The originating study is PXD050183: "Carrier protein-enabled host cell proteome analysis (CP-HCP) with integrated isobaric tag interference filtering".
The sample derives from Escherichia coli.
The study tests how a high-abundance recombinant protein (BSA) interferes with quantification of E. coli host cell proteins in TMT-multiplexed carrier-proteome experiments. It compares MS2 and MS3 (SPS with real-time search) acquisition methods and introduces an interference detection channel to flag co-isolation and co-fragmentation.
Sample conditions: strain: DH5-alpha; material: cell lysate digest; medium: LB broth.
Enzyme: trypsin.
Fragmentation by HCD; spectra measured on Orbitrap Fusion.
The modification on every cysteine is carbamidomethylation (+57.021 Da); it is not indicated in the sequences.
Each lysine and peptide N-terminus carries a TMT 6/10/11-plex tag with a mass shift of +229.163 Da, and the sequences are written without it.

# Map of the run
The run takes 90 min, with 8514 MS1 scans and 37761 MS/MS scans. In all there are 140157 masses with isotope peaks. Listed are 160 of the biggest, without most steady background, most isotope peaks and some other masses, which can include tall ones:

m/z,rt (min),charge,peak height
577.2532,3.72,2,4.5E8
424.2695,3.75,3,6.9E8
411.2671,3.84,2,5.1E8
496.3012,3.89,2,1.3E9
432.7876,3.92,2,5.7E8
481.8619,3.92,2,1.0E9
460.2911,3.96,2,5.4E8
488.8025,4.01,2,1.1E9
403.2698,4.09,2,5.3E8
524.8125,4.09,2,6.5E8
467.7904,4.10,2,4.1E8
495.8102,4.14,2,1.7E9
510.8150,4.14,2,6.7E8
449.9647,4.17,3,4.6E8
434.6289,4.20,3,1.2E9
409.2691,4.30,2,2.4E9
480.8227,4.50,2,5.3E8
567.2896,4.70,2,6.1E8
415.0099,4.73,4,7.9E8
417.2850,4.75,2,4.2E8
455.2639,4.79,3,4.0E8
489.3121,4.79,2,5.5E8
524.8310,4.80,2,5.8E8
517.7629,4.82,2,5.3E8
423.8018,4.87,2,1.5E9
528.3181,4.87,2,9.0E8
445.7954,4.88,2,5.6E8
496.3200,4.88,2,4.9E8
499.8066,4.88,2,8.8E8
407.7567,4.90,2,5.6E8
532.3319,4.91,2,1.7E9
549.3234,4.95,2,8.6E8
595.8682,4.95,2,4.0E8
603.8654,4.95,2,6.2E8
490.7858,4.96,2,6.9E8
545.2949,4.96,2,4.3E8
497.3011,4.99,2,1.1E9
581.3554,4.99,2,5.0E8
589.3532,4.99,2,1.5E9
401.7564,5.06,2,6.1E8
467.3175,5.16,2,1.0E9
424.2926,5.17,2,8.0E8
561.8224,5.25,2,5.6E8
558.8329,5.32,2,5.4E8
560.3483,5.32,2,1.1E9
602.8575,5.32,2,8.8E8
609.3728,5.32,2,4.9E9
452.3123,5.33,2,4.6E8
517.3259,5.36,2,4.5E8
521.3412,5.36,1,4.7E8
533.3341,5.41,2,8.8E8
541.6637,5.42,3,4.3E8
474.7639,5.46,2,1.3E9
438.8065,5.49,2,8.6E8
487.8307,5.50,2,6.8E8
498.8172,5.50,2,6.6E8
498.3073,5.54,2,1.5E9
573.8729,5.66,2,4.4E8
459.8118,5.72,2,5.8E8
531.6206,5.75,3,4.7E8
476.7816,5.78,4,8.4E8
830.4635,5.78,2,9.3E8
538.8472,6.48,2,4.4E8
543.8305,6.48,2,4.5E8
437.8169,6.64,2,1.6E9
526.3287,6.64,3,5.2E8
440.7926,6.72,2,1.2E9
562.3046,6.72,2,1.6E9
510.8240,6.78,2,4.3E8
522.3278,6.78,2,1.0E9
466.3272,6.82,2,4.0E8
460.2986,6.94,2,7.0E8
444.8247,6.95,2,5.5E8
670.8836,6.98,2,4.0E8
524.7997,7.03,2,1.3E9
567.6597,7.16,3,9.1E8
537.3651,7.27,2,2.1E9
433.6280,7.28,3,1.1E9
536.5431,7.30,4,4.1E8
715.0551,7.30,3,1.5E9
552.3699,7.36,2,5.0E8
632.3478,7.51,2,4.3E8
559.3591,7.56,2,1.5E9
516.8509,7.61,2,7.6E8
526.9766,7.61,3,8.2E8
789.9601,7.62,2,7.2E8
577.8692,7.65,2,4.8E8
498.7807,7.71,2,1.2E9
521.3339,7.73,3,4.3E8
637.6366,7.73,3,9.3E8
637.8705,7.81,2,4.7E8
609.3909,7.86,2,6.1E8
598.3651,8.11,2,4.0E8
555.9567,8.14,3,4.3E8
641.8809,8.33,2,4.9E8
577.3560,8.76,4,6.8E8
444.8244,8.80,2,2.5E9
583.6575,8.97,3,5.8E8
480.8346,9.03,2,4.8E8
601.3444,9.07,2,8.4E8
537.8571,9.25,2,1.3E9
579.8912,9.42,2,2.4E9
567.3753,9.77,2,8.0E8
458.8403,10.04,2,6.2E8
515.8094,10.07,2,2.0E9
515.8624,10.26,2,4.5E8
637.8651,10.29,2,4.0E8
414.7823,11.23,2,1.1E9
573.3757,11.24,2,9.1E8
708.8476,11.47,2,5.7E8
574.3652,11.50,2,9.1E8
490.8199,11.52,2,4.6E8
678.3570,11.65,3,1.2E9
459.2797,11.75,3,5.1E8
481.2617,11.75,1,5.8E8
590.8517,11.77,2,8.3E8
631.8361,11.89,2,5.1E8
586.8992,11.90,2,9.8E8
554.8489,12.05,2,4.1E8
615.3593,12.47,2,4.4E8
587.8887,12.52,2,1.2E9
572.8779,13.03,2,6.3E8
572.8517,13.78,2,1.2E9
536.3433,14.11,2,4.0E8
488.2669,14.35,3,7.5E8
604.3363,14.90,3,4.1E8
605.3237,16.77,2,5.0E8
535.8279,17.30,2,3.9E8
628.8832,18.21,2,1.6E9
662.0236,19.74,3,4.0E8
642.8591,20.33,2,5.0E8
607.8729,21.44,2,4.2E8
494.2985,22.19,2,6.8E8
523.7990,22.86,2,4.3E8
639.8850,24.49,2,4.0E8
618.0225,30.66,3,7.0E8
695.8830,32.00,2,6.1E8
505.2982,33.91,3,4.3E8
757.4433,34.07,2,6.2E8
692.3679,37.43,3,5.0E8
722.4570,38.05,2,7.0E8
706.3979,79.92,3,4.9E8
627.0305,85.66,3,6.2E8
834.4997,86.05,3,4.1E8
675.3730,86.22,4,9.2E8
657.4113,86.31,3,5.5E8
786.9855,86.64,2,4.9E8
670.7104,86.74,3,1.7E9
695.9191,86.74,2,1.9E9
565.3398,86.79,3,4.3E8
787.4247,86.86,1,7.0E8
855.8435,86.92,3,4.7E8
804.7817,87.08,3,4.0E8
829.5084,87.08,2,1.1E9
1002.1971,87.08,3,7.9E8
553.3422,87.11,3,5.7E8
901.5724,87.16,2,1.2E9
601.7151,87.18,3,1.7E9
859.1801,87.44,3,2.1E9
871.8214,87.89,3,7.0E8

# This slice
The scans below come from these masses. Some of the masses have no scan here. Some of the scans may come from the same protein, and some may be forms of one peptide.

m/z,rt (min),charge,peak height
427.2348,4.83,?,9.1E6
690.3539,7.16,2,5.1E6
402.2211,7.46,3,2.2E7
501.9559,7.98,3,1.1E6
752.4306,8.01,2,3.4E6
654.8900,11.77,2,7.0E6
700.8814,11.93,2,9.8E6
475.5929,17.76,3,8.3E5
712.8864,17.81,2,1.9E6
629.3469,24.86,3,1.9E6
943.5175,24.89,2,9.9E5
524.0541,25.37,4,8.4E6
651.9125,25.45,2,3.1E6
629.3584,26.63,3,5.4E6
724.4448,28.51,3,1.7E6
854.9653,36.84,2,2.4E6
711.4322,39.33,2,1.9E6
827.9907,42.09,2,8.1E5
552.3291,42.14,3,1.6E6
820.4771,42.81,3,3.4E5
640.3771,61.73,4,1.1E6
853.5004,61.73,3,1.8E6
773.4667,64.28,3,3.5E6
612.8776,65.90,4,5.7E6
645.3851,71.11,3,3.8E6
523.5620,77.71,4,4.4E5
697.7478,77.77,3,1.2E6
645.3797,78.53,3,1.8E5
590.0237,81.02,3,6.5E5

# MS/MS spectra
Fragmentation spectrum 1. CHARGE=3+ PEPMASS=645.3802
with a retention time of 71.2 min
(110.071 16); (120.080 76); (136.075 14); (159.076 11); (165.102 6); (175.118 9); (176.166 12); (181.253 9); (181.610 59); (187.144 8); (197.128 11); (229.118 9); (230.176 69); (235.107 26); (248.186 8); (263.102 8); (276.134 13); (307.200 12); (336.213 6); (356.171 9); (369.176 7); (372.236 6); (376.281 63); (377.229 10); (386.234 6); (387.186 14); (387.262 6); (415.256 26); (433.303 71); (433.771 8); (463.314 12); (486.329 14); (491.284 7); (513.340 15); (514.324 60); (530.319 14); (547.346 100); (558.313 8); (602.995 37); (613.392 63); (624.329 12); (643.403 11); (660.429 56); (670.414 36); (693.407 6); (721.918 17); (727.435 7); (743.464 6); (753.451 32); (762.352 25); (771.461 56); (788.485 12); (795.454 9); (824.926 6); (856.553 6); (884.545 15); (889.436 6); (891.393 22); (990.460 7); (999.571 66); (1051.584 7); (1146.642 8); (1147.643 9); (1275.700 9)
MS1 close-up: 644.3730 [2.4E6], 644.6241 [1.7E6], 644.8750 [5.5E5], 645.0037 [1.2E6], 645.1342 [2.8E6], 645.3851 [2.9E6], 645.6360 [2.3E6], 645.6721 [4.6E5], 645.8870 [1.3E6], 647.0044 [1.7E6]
Fragment matches: y1 (376.281) | y2 (433.303) | y3 (547.346) | y4 (660.429) | y5 (788.485) | b2 (415.256) | b3 (514.324) | b4 (613.392) | b5 (670.414) | b6 (771.461) | b7 (884.545) | b8 (999.571) | b9 (1146.642) | y3-NH3 (530.319) | y4-NH3 (643.403) | y5-NH3²⁺ (386.234) | b6-H2O (753.451) | a2 (387.262) | a3 (486.329) | a6 (743.464) | a7 (856.553) | GT internal (159.076) | imm. F (120.080) | b9 isotope (1147.643)
Putative peptide: GQVVGTIDFQLNGK
Match confidence: almost certain, 99%

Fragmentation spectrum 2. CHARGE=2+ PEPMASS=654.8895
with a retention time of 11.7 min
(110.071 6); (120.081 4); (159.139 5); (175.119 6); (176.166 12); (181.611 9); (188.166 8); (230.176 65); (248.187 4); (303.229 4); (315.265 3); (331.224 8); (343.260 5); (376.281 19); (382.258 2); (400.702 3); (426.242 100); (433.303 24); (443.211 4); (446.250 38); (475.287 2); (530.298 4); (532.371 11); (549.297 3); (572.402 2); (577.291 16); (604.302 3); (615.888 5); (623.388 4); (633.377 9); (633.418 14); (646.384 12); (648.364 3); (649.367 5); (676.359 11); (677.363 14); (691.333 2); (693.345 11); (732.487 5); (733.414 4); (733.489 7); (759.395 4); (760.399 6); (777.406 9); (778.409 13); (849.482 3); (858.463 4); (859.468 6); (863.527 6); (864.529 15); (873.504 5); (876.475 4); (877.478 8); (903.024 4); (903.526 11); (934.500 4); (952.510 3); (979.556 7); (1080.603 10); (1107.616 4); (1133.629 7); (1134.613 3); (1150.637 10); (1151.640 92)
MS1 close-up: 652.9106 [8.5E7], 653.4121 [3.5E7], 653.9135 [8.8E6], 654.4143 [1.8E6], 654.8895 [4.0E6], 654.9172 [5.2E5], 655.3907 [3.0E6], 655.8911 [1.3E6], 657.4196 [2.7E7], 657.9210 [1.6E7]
Fragment matches: y1 (376.281) | y2 (433.303) | y3 (532.371) | y4 (633.418) | y5 (732.487) | y6 (863.527) | b1 (331.224) | b2 (446.250) | b3 (577.291) | b4 (676.359) | b5 (777.406) | b6 (876.475) | b5-H2O (759.395) | b6-H2O (858.463) | a1 (303.229) | a3 (549.297) | a4 (648.364) | prec-NH3²⁺ (646.384)
Putative peptide: TDMVTVGK
Match confidence: almost certain, 99%

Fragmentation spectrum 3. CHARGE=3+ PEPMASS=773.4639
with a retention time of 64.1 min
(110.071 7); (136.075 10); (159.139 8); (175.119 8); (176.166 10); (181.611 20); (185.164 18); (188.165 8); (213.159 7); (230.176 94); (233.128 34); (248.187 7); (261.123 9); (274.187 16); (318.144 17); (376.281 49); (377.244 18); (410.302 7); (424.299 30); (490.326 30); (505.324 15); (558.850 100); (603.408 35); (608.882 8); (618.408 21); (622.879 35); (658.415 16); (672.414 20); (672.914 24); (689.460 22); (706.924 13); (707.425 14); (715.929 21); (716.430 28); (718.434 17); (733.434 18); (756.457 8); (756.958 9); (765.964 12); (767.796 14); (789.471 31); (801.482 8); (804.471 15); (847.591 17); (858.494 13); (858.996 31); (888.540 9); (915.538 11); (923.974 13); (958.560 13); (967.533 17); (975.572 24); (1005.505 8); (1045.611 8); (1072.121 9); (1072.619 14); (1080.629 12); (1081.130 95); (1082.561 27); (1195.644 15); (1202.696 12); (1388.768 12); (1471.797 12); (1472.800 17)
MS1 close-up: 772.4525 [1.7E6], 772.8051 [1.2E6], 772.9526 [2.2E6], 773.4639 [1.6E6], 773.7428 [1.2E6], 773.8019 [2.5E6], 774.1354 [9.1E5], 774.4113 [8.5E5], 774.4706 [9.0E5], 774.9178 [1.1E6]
Fragment matches: y1 (376.281) | y3 (603.408) | y4 (718.434) | y5 (789.471) | y6 (888.540) | y7 (975.572) | y9 (1202.696) | y12 (1471.797) | b1 (377.244) | b2 (490.326) | b3 (847.591) | b3²⁺ (424.299) | b6²⁺ (558.850) | b7²⁺ (622.879) | b8²⁺ (672.414) | b9²⁺ (715.929) | b12²⁺ (858.494) | y7-NH3 (958.560) | b9-H2O²⁺ (706.924) | b9-NH3²⁺ (707.425) | b10-H2O²⁺ (756.457) | b10-NH3²⁺ (756.958) | prec-NH3³⁺ (767.796) | b8²⁺ isotope (672.914) | b9²⁺ isotope (716.430) | y12 isotope (1472.800)
Putative peptide: FLKPGDQVSVADLNK
Match confidence: almost certain, 99%

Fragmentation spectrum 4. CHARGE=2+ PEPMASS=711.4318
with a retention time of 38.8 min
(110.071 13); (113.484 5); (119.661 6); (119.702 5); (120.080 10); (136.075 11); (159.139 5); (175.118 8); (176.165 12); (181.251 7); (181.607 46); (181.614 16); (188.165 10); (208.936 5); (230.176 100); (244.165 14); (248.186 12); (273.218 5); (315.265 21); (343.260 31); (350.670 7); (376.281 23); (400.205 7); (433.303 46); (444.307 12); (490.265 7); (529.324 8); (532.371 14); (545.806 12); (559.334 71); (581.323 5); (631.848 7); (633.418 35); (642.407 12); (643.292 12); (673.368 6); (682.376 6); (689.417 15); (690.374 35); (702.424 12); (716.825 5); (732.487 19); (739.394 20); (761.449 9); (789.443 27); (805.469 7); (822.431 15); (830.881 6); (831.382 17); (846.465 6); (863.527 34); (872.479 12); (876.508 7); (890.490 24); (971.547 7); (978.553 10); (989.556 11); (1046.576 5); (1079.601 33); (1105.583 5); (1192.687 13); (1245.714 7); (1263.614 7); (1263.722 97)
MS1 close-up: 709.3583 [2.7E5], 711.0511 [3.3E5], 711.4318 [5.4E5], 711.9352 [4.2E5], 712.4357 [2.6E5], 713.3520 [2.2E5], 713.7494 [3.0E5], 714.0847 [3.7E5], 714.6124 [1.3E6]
Relative to scan 2, this peptide measures about 113.08 Da heavier. The peaks in common include that scan's y1, y2, y3, y4, y5 and y6. Moved by the same mass: that scan's b1 to 444.307 (b2 here), b2 to 559.334 (b3 here), b3 to 690.374 (b4 here), b4 to 789.443 (b5 here), b5 to 890.490 (b6 here).
Fragment matches: y1 (376.281) | y2 (433.303) | y3 (532.371) | y4 (633.418) | y5 (732.487) | y6 (863.527) | y7 (978.553) | y8 (1079.601) | b1 (343.260) | b2 (444.307) | b3 (559.334) | b4 (690.374) | b5 (789.443) | b6 (890.490) | b7 (989.556) | b8 (1046.576) | b6-H2O (872.479) | b7-H2O (971.547) | a1 (315.265) | a5 (761.449) | prec-H2O²⁺ (702.424)
Putative peptide: LTDMVTVGK
Match confidence: almost certain, 99%

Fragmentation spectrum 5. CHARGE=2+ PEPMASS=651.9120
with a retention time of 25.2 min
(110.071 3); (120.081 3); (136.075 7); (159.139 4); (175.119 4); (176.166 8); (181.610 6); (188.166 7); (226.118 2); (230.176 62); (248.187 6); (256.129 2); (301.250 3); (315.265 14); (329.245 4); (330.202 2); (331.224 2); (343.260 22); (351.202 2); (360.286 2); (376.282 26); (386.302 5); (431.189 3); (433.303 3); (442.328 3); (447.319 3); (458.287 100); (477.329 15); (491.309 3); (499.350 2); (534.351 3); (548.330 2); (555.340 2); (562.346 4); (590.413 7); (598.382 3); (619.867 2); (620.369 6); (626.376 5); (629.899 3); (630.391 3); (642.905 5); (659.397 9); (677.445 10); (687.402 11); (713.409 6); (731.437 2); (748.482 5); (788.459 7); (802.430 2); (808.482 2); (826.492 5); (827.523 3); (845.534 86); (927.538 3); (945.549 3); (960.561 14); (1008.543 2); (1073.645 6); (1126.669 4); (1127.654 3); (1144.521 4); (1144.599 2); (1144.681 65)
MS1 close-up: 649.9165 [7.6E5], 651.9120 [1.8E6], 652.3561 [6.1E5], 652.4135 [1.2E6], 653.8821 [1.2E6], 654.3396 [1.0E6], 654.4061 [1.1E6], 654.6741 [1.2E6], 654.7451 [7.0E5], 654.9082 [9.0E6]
Fragment matches: y1 (376.282) | y2 (477.329) | y3 (590.413) | y4 (677.445) | y5 (748.482) | y6 (845.534) | y7 (960.561) | b1 (343.260) | b2 (458.287) | b3 (555.340) | b4 (626.376) | b5 (713.409) | b6 (826.492) | b7 (927.538) | y6-H2O (827.523) | b6-H2O (808.482) | a1 (315.265) | a4 (598.382) | prec-H2O²⁺ (642.905) | PAS internal (256.129)
Putative peptide: LDPASLTK
Match confidence: almost certain, 99%

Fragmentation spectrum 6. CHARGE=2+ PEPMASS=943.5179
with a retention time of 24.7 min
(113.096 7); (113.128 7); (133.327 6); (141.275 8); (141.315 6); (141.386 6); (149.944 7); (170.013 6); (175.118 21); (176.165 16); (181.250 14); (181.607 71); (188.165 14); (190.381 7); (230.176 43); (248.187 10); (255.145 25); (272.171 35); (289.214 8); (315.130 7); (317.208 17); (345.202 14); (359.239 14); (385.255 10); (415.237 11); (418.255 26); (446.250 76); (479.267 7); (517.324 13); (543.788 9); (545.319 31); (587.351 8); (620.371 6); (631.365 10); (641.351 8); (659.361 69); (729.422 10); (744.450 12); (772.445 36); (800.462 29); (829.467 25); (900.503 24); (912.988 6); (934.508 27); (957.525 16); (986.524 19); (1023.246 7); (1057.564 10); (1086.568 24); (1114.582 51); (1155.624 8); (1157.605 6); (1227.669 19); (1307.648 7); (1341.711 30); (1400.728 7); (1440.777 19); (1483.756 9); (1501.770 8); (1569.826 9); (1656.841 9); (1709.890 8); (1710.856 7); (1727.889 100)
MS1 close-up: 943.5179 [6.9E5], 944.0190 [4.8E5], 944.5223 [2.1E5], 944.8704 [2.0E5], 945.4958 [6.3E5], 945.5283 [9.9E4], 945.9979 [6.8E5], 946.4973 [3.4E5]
Fragment matches: y1 (175.118) | y2 (272.171) | y3 (385.255) | y7 (729.422) | y8 (800.462) | y10 (986.524) | y11 (1057.564) | y12 (1114.582) | y13 (1227.669) | y14 (1341.711) | y15 (1440.777) | y16 (1569.826) | b1 (317.208) | b2 (446.250) | b3 (545.319) | b4 (659.361) | b5 (772.445) | b6 (829.467) | b7 (900.503) | b8 (957.525) | b9 (1086.568) | b10 (1157.605) | b13 (1400.728) | b14 (1501.770) | y2-NH3 (255.145) | b4-H2O (641.351) | b14-H2O (1483.756) | a2 (418.255) | a3 (517.324) | a4 (631.365) | a5 (744.450) | prec-H2O²⁺ (934.508) | GAGE internal (315.130)
Putative peptide: SEVNLGAGEAGSVTIPR
Match confidence: almost certain, 99%

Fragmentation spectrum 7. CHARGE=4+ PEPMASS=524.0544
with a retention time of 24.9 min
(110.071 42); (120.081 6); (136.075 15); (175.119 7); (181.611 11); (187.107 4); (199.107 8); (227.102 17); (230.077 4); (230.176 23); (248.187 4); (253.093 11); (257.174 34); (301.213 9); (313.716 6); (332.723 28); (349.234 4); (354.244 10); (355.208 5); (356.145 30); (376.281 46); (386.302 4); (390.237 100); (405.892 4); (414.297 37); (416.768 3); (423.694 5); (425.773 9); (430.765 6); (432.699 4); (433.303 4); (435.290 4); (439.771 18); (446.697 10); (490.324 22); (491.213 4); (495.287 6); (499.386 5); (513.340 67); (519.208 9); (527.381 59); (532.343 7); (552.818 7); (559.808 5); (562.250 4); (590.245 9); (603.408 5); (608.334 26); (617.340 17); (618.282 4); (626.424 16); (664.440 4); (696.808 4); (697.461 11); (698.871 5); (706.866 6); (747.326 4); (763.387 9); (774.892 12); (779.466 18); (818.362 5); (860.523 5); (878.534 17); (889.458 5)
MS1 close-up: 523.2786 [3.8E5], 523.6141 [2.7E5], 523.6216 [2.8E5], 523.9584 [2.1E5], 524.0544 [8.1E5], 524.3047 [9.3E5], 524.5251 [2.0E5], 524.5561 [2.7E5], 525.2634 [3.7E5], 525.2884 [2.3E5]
Fragment matches: y1 (376.281) | y2 (513.340) | y2²⁺ (257.174) | y3 (626.424) | y3²⁺ (313.716) | y4 (697.461) | y4²⁺ (349.234) | y5 (860.523) | y5²⁺ (430.765) | y6²⁺ (495.287) | y7²⁺ (559.808) | y8²⁺ (608.334) | y8³⁺ (405.892) | b1 (301.213) | b2 (414.297) | b3 (527.381) | b4 (664.440) | b4²⁺ (332.723) | b5 (779.466) | b5²⁺ (390.237) | b6 (878.534) | b6²⁺ (439.771) | b8²⁺ (552.818) | b9²⁺ (617.340) | b10²⁺ (698.871) | y10-NH3²⁺ (706.866) | a2 (386.302) | a3 (499.386) | PE-CO internal (199.107) | PE internal (227.102) | HD internal (253.093) | PEE internal (356.145) | imm. H (110.071) | imm. Y (136.075)
Putative peptide: ALIHDVPEEYAIHK
Match confidence: almost certain, 99%

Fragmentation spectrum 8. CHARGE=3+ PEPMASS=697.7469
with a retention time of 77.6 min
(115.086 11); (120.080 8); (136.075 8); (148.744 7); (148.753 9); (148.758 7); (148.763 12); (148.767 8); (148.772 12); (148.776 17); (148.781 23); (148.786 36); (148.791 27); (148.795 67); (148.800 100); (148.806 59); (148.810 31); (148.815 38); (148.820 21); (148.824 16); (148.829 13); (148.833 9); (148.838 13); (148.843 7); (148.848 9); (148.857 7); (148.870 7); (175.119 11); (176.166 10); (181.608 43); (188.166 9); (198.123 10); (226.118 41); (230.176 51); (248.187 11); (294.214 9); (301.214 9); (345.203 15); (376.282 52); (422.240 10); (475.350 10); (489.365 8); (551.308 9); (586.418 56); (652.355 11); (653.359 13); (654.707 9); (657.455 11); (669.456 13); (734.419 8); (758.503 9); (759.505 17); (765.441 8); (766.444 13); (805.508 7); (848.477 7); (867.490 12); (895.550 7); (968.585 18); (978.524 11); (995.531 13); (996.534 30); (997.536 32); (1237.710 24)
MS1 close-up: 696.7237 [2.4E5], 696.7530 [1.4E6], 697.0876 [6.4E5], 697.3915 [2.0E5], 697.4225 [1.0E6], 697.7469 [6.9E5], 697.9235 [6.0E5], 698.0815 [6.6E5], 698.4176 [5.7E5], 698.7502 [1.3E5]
Fragment matches: y1 (376.282) | y2 (489.365) | y3 (586.418) | y4 (657.455) | y5 (758.503) | b1 (301.214) | b3 (551.308) | b4 (652.355) | b5 (765.441) | b7 (995.531) | b6-H2O (848.477) | imm. Y (136.075)
Putative peptide: ASYTLTEPQLTAPLK
Match confidence: almost certain, 99%

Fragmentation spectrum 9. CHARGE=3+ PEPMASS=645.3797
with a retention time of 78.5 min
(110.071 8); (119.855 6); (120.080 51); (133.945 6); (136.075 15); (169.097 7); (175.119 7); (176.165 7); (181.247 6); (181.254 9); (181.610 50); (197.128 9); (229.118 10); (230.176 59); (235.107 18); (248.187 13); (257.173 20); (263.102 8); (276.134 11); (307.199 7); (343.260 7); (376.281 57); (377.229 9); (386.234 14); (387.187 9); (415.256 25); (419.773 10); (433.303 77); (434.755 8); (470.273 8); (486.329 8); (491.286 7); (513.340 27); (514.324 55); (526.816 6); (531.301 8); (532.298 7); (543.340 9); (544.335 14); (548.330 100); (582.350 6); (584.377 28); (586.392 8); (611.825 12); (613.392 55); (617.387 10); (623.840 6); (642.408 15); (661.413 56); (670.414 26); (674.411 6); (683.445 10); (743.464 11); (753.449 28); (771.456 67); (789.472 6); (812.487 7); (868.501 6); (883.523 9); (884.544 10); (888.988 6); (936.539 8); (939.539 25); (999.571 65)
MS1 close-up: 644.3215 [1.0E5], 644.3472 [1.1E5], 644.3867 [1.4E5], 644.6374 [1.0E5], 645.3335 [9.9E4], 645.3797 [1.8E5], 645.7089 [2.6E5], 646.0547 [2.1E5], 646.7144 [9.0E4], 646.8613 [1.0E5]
Same precursor as scan 1, but 7 min later. Recurring here: scan 1's b3, b4, b5, b6, b7, b8, y1 and y2.
Fragment matches: y1 (376.281) | y2 (433.303) | y8²⁺ (582.350) | b2 (415.256) | b3 (514.324) | b4 (613.392) | b5 (670.414) | b6 (771.456) | b7 (884.544) | b8 (999.571) | y5-NH3²⁺ (386.234) | b6-H2O (753.449) | a3 (486.329) | a6 (743.464) | imm. F (120.080)
Putative peptide: GQVVGTIDFQLNGK
Match confidence: almost certain, 99%
Probable second peptide in the scan: LAEVEPALAEVAHK (3+, m/z 645.71): y2 (513.340) | b3 (543.340) | y3 (584.377) | b4 (642.408) | y4 (683.445) | y5 (812.487) | b6 (868.501) | y6 (883.523) | b7 (939.539)

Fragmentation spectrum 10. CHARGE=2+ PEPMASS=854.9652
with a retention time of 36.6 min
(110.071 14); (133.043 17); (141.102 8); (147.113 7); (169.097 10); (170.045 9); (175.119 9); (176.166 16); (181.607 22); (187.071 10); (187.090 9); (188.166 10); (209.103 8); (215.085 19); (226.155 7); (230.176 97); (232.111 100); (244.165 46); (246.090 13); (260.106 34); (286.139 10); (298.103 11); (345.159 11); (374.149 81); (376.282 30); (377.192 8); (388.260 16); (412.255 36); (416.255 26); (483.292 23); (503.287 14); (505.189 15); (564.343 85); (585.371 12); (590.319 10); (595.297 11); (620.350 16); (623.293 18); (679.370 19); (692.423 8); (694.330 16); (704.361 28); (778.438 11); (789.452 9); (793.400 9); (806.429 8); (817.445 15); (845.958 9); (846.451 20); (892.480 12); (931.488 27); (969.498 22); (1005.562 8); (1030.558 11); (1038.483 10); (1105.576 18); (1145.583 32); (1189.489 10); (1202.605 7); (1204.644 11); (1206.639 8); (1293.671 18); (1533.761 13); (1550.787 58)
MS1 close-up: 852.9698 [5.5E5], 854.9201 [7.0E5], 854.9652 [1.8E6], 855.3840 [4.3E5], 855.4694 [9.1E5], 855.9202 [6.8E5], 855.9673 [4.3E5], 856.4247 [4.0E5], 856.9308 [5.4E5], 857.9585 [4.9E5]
Fragment matches: y1 (376.282) | y3 (564.343) | y4 (679.370) | y5 (778.438) | y6 (892.480) | y7 (1005.562) | y9 (1206.639) | y10 (1293.671) | b1 (416.255) | b2 (503.287) | b3 (590.319) | b4 (704.361) | b5 (817.445) | b6 (931.488) | b7 (1030.558) | b8 (1145.583) | b9 (1202.605) | a1 (388.260) | a5 (789.452) | prec-H2O²⁺ (845.958) | prec-NH3²⁺ (846.451)
Putative peptide: WSSNLNVDGMK
Match confidence: almost certain, 99%

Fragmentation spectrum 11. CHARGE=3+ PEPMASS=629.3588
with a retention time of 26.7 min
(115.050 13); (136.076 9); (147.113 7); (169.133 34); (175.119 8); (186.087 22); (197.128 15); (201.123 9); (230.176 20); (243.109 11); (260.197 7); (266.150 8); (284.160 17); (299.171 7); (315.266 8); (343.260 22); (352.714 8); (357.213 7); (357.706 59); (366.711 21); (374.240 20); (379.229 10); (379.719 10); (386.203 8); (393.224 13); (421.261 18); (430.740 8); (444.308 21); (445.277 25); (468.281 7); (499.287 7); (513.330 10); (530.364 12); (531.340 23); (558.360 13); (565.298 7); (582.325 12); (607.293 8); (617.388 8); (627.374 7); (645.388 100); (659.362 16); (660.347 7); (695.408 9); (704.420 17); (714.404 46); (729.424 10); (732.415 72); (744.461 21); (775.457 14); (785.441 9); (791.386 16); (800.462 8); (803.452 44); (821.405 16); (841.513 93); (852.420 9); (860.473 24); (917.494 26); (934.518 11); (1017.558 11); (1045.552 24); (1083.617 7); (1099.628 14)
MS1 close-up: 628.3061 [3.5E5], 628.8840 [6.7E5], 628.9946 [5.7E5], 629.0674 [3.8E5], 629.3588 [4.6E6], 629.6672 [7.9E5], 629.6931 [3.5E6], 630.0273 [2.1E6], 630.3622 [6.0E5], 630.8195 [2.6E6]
The same neutral mass as scan 6, at another charge, but 2 min later. Shared peaks include scan 6's b4, y1, y7 and y8.
Fragment matches: y1 (175.119) | y7 (729.424) | y8 (800.462) | b4 (659.362)
Putative peptide: SEVNLGAGEAGSVTIPR
Match confidence: more likely than not, 65%
Alternative assignments: ESIRDAHFIGLRSR, less likely, 5%
Another sequence also explains some of the peaks.

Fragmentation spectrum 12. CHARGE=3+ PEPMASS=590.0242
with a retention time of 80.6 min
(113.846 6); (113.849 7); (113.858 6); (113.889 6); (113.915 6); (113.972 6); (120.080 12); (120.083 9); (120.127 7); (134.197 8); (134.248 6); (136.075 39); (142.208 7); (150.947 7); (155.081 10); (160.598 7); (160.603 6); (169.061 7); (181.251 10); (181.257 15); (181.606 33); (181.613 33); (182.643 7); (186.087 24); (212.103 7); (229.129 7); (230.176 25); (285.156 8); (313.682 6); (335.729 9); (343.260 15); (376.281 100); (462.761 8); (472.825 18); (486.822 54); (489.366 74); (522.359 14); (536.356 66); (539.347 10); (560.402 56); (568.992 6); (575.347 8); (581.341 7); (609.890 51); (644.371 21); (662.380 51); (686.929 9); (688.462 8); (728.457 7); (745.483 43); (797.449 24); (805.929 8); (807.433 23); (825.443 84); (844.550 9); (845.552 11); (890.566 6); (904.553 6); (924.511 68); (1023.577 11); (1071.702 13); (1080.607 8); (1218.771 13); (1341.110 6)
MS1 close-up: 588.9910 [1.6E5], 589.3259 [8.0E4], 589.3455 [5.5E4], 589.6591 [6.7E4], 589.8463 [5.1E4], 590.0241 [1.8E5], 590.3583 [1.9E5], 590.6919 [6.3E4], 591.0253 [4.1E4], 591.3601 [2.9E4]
Fragment matches: y1 (376.281) | y2 (489.366) | y3 (560.402) | y4 (688.462) | y5 (745.483) | y6 (844.550) | b1 (343.260) | b3 (575.347) | b4 (662.380) | b5 (825.443) | b6 (924.511) | b7 (1023.577) | b8 (1080.607) | y5-NH3 (728.457) | b4-H2O (644.371) | b5-H2O (807.433) | a5 (797.449) | GQ internal (186.087) | VGQ internal (285.156) | imm. Y (136.075)
Putative peptide: IMTSYVVGQALK
Match confidence: almost certain, 99%

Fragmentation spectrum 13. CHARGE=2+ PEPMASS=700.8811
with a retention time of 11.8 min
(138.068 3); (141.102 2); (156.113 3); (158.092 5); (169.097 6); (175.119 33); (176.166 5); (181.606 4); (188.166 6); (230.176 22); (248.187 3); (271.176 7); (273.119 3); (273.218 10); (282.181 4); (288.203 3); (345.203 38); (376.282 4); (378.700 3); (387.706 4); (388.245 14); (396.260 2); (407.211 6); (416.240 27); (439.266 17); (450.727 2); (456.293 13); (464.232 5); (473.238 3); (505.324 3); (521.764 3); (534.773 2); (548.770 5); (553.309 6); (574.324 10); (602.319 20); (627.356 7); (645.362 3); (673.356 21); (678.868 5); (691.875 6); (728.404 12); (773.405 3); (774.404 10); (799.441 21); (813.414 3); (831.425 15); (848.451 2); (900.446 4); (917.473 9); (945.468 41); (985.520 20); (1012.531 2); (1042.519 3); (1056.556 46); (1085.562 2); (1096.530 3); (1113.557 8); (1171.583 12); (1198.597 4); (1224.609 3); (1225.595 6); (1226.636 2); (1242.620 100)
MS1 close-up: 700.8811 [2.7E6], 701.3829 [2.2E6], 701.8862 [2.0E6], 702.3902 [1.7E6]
Fragment matches: y1 (175.119) | y2 (288.203) | y4 (456.293) | y6 (627.356) | y7 (728.404) | y8 (799.441) | y9 (985.520) | y10 (1056.556) | b1 (345.203) | b2 (416.240) | b3 (602.319) | b4 (673.356) | b5 (774.404) | b6 (831.425) | b7 (945.468) | b8 (1042.519) | b9 (1113.557) | b10 (1226.636) | y1-NH3 (158.092) | y2-NH3 (271.176) | y4-NH3 (439.266) | y5-NH3 (553.309) | b6-H2O (813.414) | b9-NH3 (1096.530) | a2 (388.245) | a3 (574.324) | a7 (917.473) | a9 (1085.562) | prec-H2O²⁺ (691.875) | PA-CO internal (141.102) | PA internal (169.097) | TGN internal (273.119) | PAL internal (282.181)
Putative peptide: DAWATGNPALR
Match confidence: almost certain, 99%

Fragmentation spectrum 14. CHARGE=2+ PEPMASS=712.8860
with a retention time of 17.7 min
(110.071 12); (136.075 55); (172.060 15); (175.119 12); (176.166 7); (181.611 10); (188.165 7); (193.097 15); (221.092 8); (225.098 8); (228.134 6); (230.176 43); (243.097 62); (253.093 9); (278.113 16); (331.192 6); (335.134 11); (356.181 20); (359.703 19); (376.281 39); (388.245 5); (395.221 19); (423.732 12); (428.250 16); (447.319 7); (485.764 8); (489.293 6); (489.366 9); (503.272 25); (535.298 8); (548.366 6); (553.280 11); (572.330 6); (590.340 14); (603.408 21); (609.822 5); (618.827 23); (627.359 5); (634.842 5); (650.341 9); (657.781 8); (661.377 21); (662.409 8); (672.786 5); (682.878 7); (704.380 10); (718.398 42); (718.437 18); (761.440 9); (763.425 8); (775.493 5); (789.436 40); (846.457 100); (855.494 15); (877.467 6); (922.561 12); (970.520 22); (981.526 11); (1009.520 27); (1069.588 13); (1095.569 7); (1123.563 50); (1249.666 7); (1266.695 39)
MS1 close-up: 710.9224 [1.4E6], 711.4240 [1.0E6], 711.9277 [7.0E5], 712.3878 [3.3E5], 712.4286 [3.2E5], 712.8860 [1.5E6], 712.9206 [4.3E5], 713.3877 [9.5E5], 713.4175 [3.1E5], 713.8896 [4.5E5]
Fragment matches: b2 (388.245) | b3 (489.293) | b4 (590.340) | b5 (661.377) | b6 (718.398) | b7 (789.436) | b8 (846.457) | b9 (1009.520) | b10 (1123.563) | b4-H2O (572.330) | a7 (761.440) | a9 (981.526) | a10 (1095.569) | prec-NH3²⁺ (704.380) | GYN internal (335.134) | imm. Y (136.075)
Putative peptide: TGTTAGAGYNLVA
Match confidence: almost certain, 99%

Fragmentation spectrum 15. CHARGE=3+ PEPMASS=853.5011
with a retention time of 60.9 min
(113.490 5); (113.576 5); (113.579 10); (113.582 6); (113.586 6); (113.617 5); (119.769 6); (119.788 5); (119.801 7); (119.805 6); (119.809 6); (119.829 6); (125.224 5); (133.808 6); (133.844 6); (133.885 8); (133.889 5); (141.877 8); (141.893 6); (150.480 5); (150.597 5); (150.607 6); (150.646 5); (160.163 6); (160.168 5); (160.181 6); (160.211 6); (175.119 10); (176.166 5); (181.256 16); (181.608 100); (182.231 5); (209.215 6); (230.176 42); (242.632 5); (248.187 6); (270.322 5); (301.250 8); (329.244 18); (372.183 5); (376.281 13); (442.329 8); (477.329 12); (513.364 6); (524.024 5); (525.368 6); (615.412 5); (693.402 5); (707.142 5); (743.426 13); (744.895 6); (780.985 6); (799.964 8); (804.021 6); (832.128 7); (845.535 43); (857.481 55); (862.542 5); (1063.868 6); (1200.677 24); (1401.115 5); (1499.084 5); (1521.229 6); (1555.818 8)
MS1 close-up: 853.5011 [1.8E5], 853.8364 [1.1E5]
Against scan 5, the neutral mass is about 1255.67 Da heavier. Recurring here: that scan's y1, y2 and y6.
Fragment matches: y1 (376.281) | y2 (477.329) | y6 (845.535) | b1 (329.244) | b2 (442.329) | b3 (513.364) | b10²⁺ (743.426) | b11²⁺ (799.964) | b12²⁺ (857.481) | a1 (301.250)
Putative peptide: VLAEGNADEKLDPASLTK
Match confidence: highly likely, 90%

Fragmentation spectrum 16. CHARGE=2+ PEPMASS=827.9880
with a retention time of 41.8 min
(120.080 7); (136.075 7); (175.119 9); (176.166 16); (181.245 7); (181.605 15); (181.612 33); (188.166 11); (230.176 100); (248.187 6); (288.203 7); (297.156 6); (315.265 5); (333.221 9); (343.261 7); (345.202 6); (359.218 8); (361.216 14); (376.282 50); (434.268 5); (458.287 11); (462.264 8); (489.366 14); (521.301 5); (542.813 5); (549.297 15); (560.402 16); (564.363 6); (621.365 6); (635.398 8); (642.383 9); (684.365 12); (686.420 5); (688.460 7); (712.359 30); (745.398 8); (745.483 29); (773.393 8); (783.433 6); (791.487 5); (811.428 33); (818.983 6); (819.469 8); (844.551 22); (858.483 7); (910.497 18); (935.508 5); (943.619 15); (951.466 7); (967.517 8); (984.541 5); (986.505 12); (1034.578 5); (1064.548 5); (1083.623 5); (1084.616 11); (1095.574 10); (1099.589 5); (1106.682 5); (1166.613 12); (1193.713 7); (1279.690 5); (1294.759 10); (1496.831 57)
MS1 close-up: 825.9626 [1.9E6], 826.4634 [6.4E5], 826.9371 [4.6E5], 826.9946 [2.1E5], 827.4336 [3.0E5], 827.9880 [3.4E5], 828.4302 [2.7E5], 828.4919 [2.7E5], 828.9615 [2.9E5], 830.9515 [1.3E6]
Relative to scan 12, this peptide measures about 113.09 Da lighter. Recurring here: scan 12's y1, y2, y3, y4, y5 and y6. Shifted by that mass: that scan's b3 to 462.264 (b2 here), b4 to 549.297 (b3 here), b5 to 712.359 (b4 here), b6 to 811.428 (b5 here), b7 to 910.497 (b6 here).
Fragment matches: y1 (376.282) | y2 (489.366) | y3 (560.402) | y4 (688.460) | y5 (745.483) | y6 (844.551) | y7 (943.619) | y8 (1106.682) | y9 (1193.713) | y10 (1294.759) | b1 (361.216) | b2 (462.264) | b3 (549.297) | b4 (712.359) | b5 (811.428) | b6 (910.497) | b7 (967.517) | b8 (1095.574) | b9 (1166.613) | b10 (1279.690) | a1 (333.221) | a2 (434.268) | a3 (521.301) | a4 (684.365) | a5 (783.433) | prec-H2O²⁺ (818.983) | prec-NH3²⁺ (819.469) | imm. Y (136.075)
Putative peptide: MTSYVVGQALK
Match confidence: almost certain, 99%

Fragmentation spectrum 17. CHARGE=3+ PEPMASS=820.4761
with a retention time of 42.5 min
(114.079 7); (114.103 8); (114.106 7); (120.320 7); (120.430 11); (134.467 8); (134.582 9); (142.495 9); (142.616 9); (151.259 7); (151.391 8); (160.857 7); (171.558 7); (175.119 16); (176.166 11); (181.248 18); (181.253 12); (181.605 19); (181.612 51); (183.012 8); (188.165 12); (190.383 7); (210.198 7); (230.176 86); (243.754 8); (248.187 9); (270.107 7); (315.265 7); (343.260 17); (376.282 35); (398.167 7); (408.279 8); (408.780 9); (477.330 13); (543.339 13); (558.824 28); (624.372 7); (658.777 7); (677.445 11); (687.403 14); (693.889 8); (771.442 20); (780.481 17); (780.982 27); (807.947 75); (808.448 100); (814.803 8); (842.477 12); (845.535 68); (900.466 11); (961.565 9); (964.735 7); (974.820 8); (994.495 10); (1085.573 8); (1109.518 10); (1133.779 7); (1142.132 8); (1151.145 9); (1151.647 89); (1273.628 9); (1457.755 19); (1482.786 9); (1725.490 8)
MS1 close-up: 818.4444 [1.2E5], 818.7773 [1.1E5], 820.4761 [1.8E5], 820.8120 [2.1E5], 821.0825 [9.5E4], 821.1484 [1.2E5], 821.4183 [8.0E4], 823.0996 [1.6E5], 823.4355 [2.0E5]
Against scan 15, this peptide measures about 99.07 Da lighter. Recurring here: scan 15's y1, y2 and y6. Shifted by that mass, divided by the ion's charge: scan 15's b2 to 343.260 (b1 here), b10²⁺ to 693.889 (b9²⁺ here), b12²⁺ to 807.947 (b11²⁺ here).
Fragment matches: y1 (376.282) | y2 (477.330) | y4 (677.445) | y6 (845.535) | y10²⁺ (780.481) | b1 (343.260) | b3 (543.339) | b7 (900.466) | b9²⁺ (693.889) | b11²⁺ (807.947) | a1 (315.265) | prec-NH3³⁺ (814.803) | y10²⁺ isotope (780.982) | b11²⁺ isotope (808.448)
Putative peptide: LAEGNADEKLDPASLTK
Match confidence: almost certain, 99%

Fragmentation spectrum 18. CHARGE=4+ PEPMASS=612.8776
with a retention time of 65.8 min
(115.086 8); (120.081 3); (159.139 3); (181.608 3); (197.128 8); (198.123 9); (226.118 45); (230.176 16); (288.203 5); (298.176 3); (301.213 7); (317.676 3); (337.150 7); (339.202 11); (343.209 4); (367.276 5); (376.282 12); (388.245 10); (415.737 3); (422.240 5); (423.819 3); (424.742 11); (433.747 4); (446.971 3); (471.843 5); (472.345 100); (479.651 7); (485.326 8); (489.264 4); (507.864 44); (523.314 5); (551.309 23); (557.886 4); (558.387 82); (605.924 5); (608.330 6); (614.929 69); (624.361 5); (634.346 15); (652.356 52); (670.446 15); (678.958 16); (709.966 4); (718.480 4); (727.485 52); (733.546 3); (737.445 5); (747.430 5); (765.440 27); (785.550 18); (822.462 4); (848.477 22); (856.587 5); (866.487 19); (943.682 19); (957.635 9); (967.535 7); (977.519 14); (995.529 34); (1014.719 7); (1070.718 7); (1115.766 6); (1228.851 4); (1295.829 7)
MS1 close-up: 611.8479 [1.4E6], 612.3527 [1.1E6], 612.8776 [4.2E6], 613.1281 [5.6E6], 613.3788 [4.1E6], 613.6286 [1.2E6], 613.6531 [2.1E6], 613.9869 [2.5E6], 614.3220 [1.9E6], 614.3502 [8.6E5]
Compared with scan 8, this peptide measures about 357.26 Da heavier. Recurring here: that scan's b1, b3, b4, b5, b7 and y1. Shifted by that mass: scan 8's y3 to 943.682 (y4 here), y4 to 1014.719 (y5 here), y5 to 1115.766 (y6 here).
Fragment matches: y1 (376.282) | y2 (733.546) | y2²⁺ (367.276) | y3²⁺ (423.819) | y4 (943.682) | y4²⁺ (472.345) | y5 (1014.719) | y5²⁺ (507.864) | y6 (1115.766) | y6²⁺ (558.387) | y7 (1228.851) | y7²⁺ (614.929) | y8²⁺ (678.958) | y9²⁺ (727.485) | y9³⁺ (485.326) | b1 (301.213) | b2 (388.245) | b3 (551.309) | b4 (652.356) | b5 (765.440) | b6 (866.487) | b7 (995.529) | y7-H2O²⁺ (605.924) | y8-NH3²⁺ (670.446) | y9-H2O²⁺ (718.480) | b4-H2O (634.346) | b5-H2O (747.430) | b6-H2O (848.477) | b7-H2O (977.519) | a3 (523.314) | a4 (624.361) | a5 (737.445) | a7 (967.535)
Putative peptide: ASYTLTEPQLTAPLKK
Match confidence: almost certain, 99%

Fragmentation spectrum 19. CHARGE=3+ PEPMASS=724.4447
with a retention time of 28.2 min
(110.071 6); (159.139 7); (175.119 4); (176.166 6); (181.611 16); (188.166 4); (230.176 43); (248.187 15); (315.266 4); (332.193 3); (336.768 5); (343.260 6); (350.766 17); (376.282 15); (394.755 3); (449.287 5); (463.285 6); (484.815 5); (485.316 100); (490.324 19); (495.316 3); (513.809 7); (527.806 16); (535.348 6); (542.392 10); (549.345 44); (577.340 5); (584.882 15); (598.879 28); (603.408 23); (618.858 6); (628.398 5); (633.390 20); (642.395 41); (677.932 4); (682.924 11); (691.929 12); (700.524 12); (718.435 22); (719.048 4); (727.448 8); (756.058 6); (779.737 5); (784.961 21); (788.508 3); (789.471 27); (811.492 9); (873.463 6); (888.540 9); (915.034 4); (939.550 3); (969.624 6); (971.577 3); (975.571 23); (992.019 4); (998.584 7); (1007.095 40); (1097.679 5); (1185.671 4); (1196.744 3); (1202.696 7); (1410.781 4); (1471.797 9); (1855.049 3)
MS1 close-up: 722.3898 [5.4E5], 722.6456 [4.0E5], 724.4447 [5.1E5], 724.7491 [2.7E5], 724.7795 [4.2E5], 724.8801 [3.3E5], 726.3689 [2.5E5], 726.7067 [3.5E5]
Compared with scan 3, the neutral mass is about 147.06 Da lighter. Recurring here: scan 3's y1, y3, y4, y5, y6, y7, y9 and y12. Moved by the same mass, divided by the ion's charge: scan 3's b2 to 343.260 (b1 here), b3 to 700.524 (b2 here), b3²⁺ to 350.766 (b2²⁺ here), b6²⁺ to 485.316 (b5²⁺ here), b7²⁺ to 549.345 (b6²⁺ here).
Fragment matches: y1 (376.282) | y2 (490.324) | y3 (603.408) | y4 (718.435) | y5 (789.471) | y6 (888.540) | y7 (975.571) | y9 (1202.696) | y12 (1471.797) | y13²⁺ (915.034) | b1 (343.260) | b2 (700.524) | b2²⁺ (350.766) | b5 (969.624) | b5²⁺ (485.316) | b6 (1097.679) | b6²⁺ (549.345) | b7 (1196.744) | b7²⁺ (598.879) | b8²⁺ (642.395) | b9²⁺ (691.929) | b10²⁺ (727.448) | b11²⁺ (784.961) | y9-NH3 (1185.671) | b8-H2O²⁺ (633.390) | b9-H2O²⁺ (682.924) | a1 (315.266)
Putative peptide: LKPGDQVSVADLNK
Match confidence: almost certain, 99%

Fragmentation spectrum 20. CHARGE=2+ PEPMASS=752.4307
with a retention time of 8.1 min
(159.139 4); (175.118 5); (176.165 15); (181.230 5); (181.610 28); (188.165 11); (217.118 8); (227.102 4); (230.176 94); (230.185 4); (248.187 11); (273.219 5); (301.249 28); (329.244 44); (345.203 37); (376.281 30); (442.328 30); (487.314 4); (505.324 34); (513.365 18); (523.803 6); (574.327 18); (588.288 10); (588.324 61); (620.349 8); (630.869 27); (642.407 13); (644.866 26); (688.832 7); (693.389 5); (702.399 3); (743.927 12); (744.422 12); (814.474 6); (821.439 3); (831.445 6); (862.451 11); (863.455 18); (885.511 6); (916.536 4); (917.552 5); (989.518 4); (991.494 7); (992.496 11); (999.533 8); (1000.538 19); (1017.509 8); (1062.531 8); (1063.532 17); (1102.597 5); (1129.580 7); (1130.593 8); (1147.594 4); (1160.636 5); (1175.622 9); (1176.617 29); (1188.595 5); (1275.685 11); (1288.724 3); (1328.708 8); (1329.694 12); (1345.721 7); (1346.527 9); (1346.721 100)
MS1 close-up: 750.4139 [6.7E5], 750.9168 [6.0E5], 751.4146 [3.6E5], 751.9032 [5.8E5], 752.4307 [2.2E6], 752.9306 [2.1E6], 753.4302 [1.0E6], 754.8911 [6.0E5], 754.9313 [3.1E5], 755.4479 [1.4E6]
Against scan 15, the neutral mass is about 1054.63 Da lighter. Recurring here: scan 15's b1, b2, b3 and y1.
Fragment matches: y1 (376.281) | y2 (505.324) | y3 (620.349) | y6 (862.451) | y7 (991.494) | y8 (1062.531) | y9 (1175.622) | y9²⁺ (588.324) | b1 (329.244) | b2 (442.328) | b3 (513.365) | b4 (642.407) | b8 (999.533) | y2-H2O (487.314) | a1 (301.249) | prec-NH3²⁺ (743.927) | prec-NH3²⁺ isotope (744.422)
Putative peptide: VLAEGNADEK
Match confidence: almost certain, 99%

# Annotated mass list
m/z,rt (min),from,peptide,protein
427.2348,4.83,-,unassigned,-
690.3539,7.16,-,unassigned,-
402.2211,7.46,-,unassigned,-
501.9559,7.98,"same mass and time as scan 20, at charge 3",VLAEGNADEK,dacC
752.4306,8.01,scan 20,VLAEGNADEK,dacC
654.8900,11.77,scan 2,TDMVTVGK,dacC
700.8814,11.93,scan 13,DAWATGNPALR,dacC
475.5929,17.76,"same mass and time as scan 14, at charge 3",TGTTAGAGYNLVA,dacC
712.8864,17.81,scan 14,TGTTAGAGYNLVA,dacC
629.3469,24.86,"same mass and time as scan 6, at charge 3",SEVNLGAGEAGSVTIPR,dacC
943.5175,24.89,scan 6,SEVNLGAGEAGSVTIPR,dacC
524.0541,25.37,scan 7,ALIHDVPEEYAIHK,dacC
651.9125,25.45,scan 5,LDPASLTK,dacC
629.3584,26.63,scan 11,SEVNLGAGEAGSVTIPR (uncertain),"dacC, if the peptide is right"
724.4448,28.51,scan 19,LKPGDQVSVADLNK,dacC
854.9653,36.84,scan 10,WSSNLNVDGMK,dacC
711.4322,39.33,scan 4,LTDMVTVGK,dacC
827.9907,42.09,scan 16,MTSYVVGQALK,dacC
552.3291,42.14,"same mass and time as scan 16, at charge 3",MTSYVVGQALK,dacC
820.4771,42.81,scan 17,LAEGNADEKLDPASLTK,dacC
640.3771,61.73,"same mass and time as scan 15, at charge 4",VLAEGNADEKLDPASLTK,dacC
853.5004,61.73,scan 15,VLAEGNADEKLDPASLTK,dacC
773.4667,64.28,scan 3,FLKPGDQVSVADLNK,dacC
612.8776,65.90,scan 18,ASYTLTEPQLTAPLKK,dacC
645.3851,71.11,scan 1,GQVVGTIDFQLNGK,dacC
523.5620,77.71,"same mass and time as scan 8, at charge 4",ASYTLTEPQLTAPLK,dacC
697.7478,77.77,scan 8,ASYTLTEPQLTAPLK,dacC
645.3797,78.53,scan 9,GQVVGTIDFQLNGK,dacC
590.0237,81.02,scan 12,IMTSYVVGQALK,dacC

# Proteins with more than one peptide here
- Scans 1, 2, 3, 4, 5, 6, 7, 8, 9, 10, 12, 13, 14, 15, 16, 17, 18, 19 and 20: 18 peptides of D-alanyl-D-alanine carboxypeptidase DacC (dacC, P08506). These scans cover residues 52-81, 87-106, 112-126, 193-206, 225-248, 308-324 and 332-361 of its 400 residues. Scan 11 may belong here too.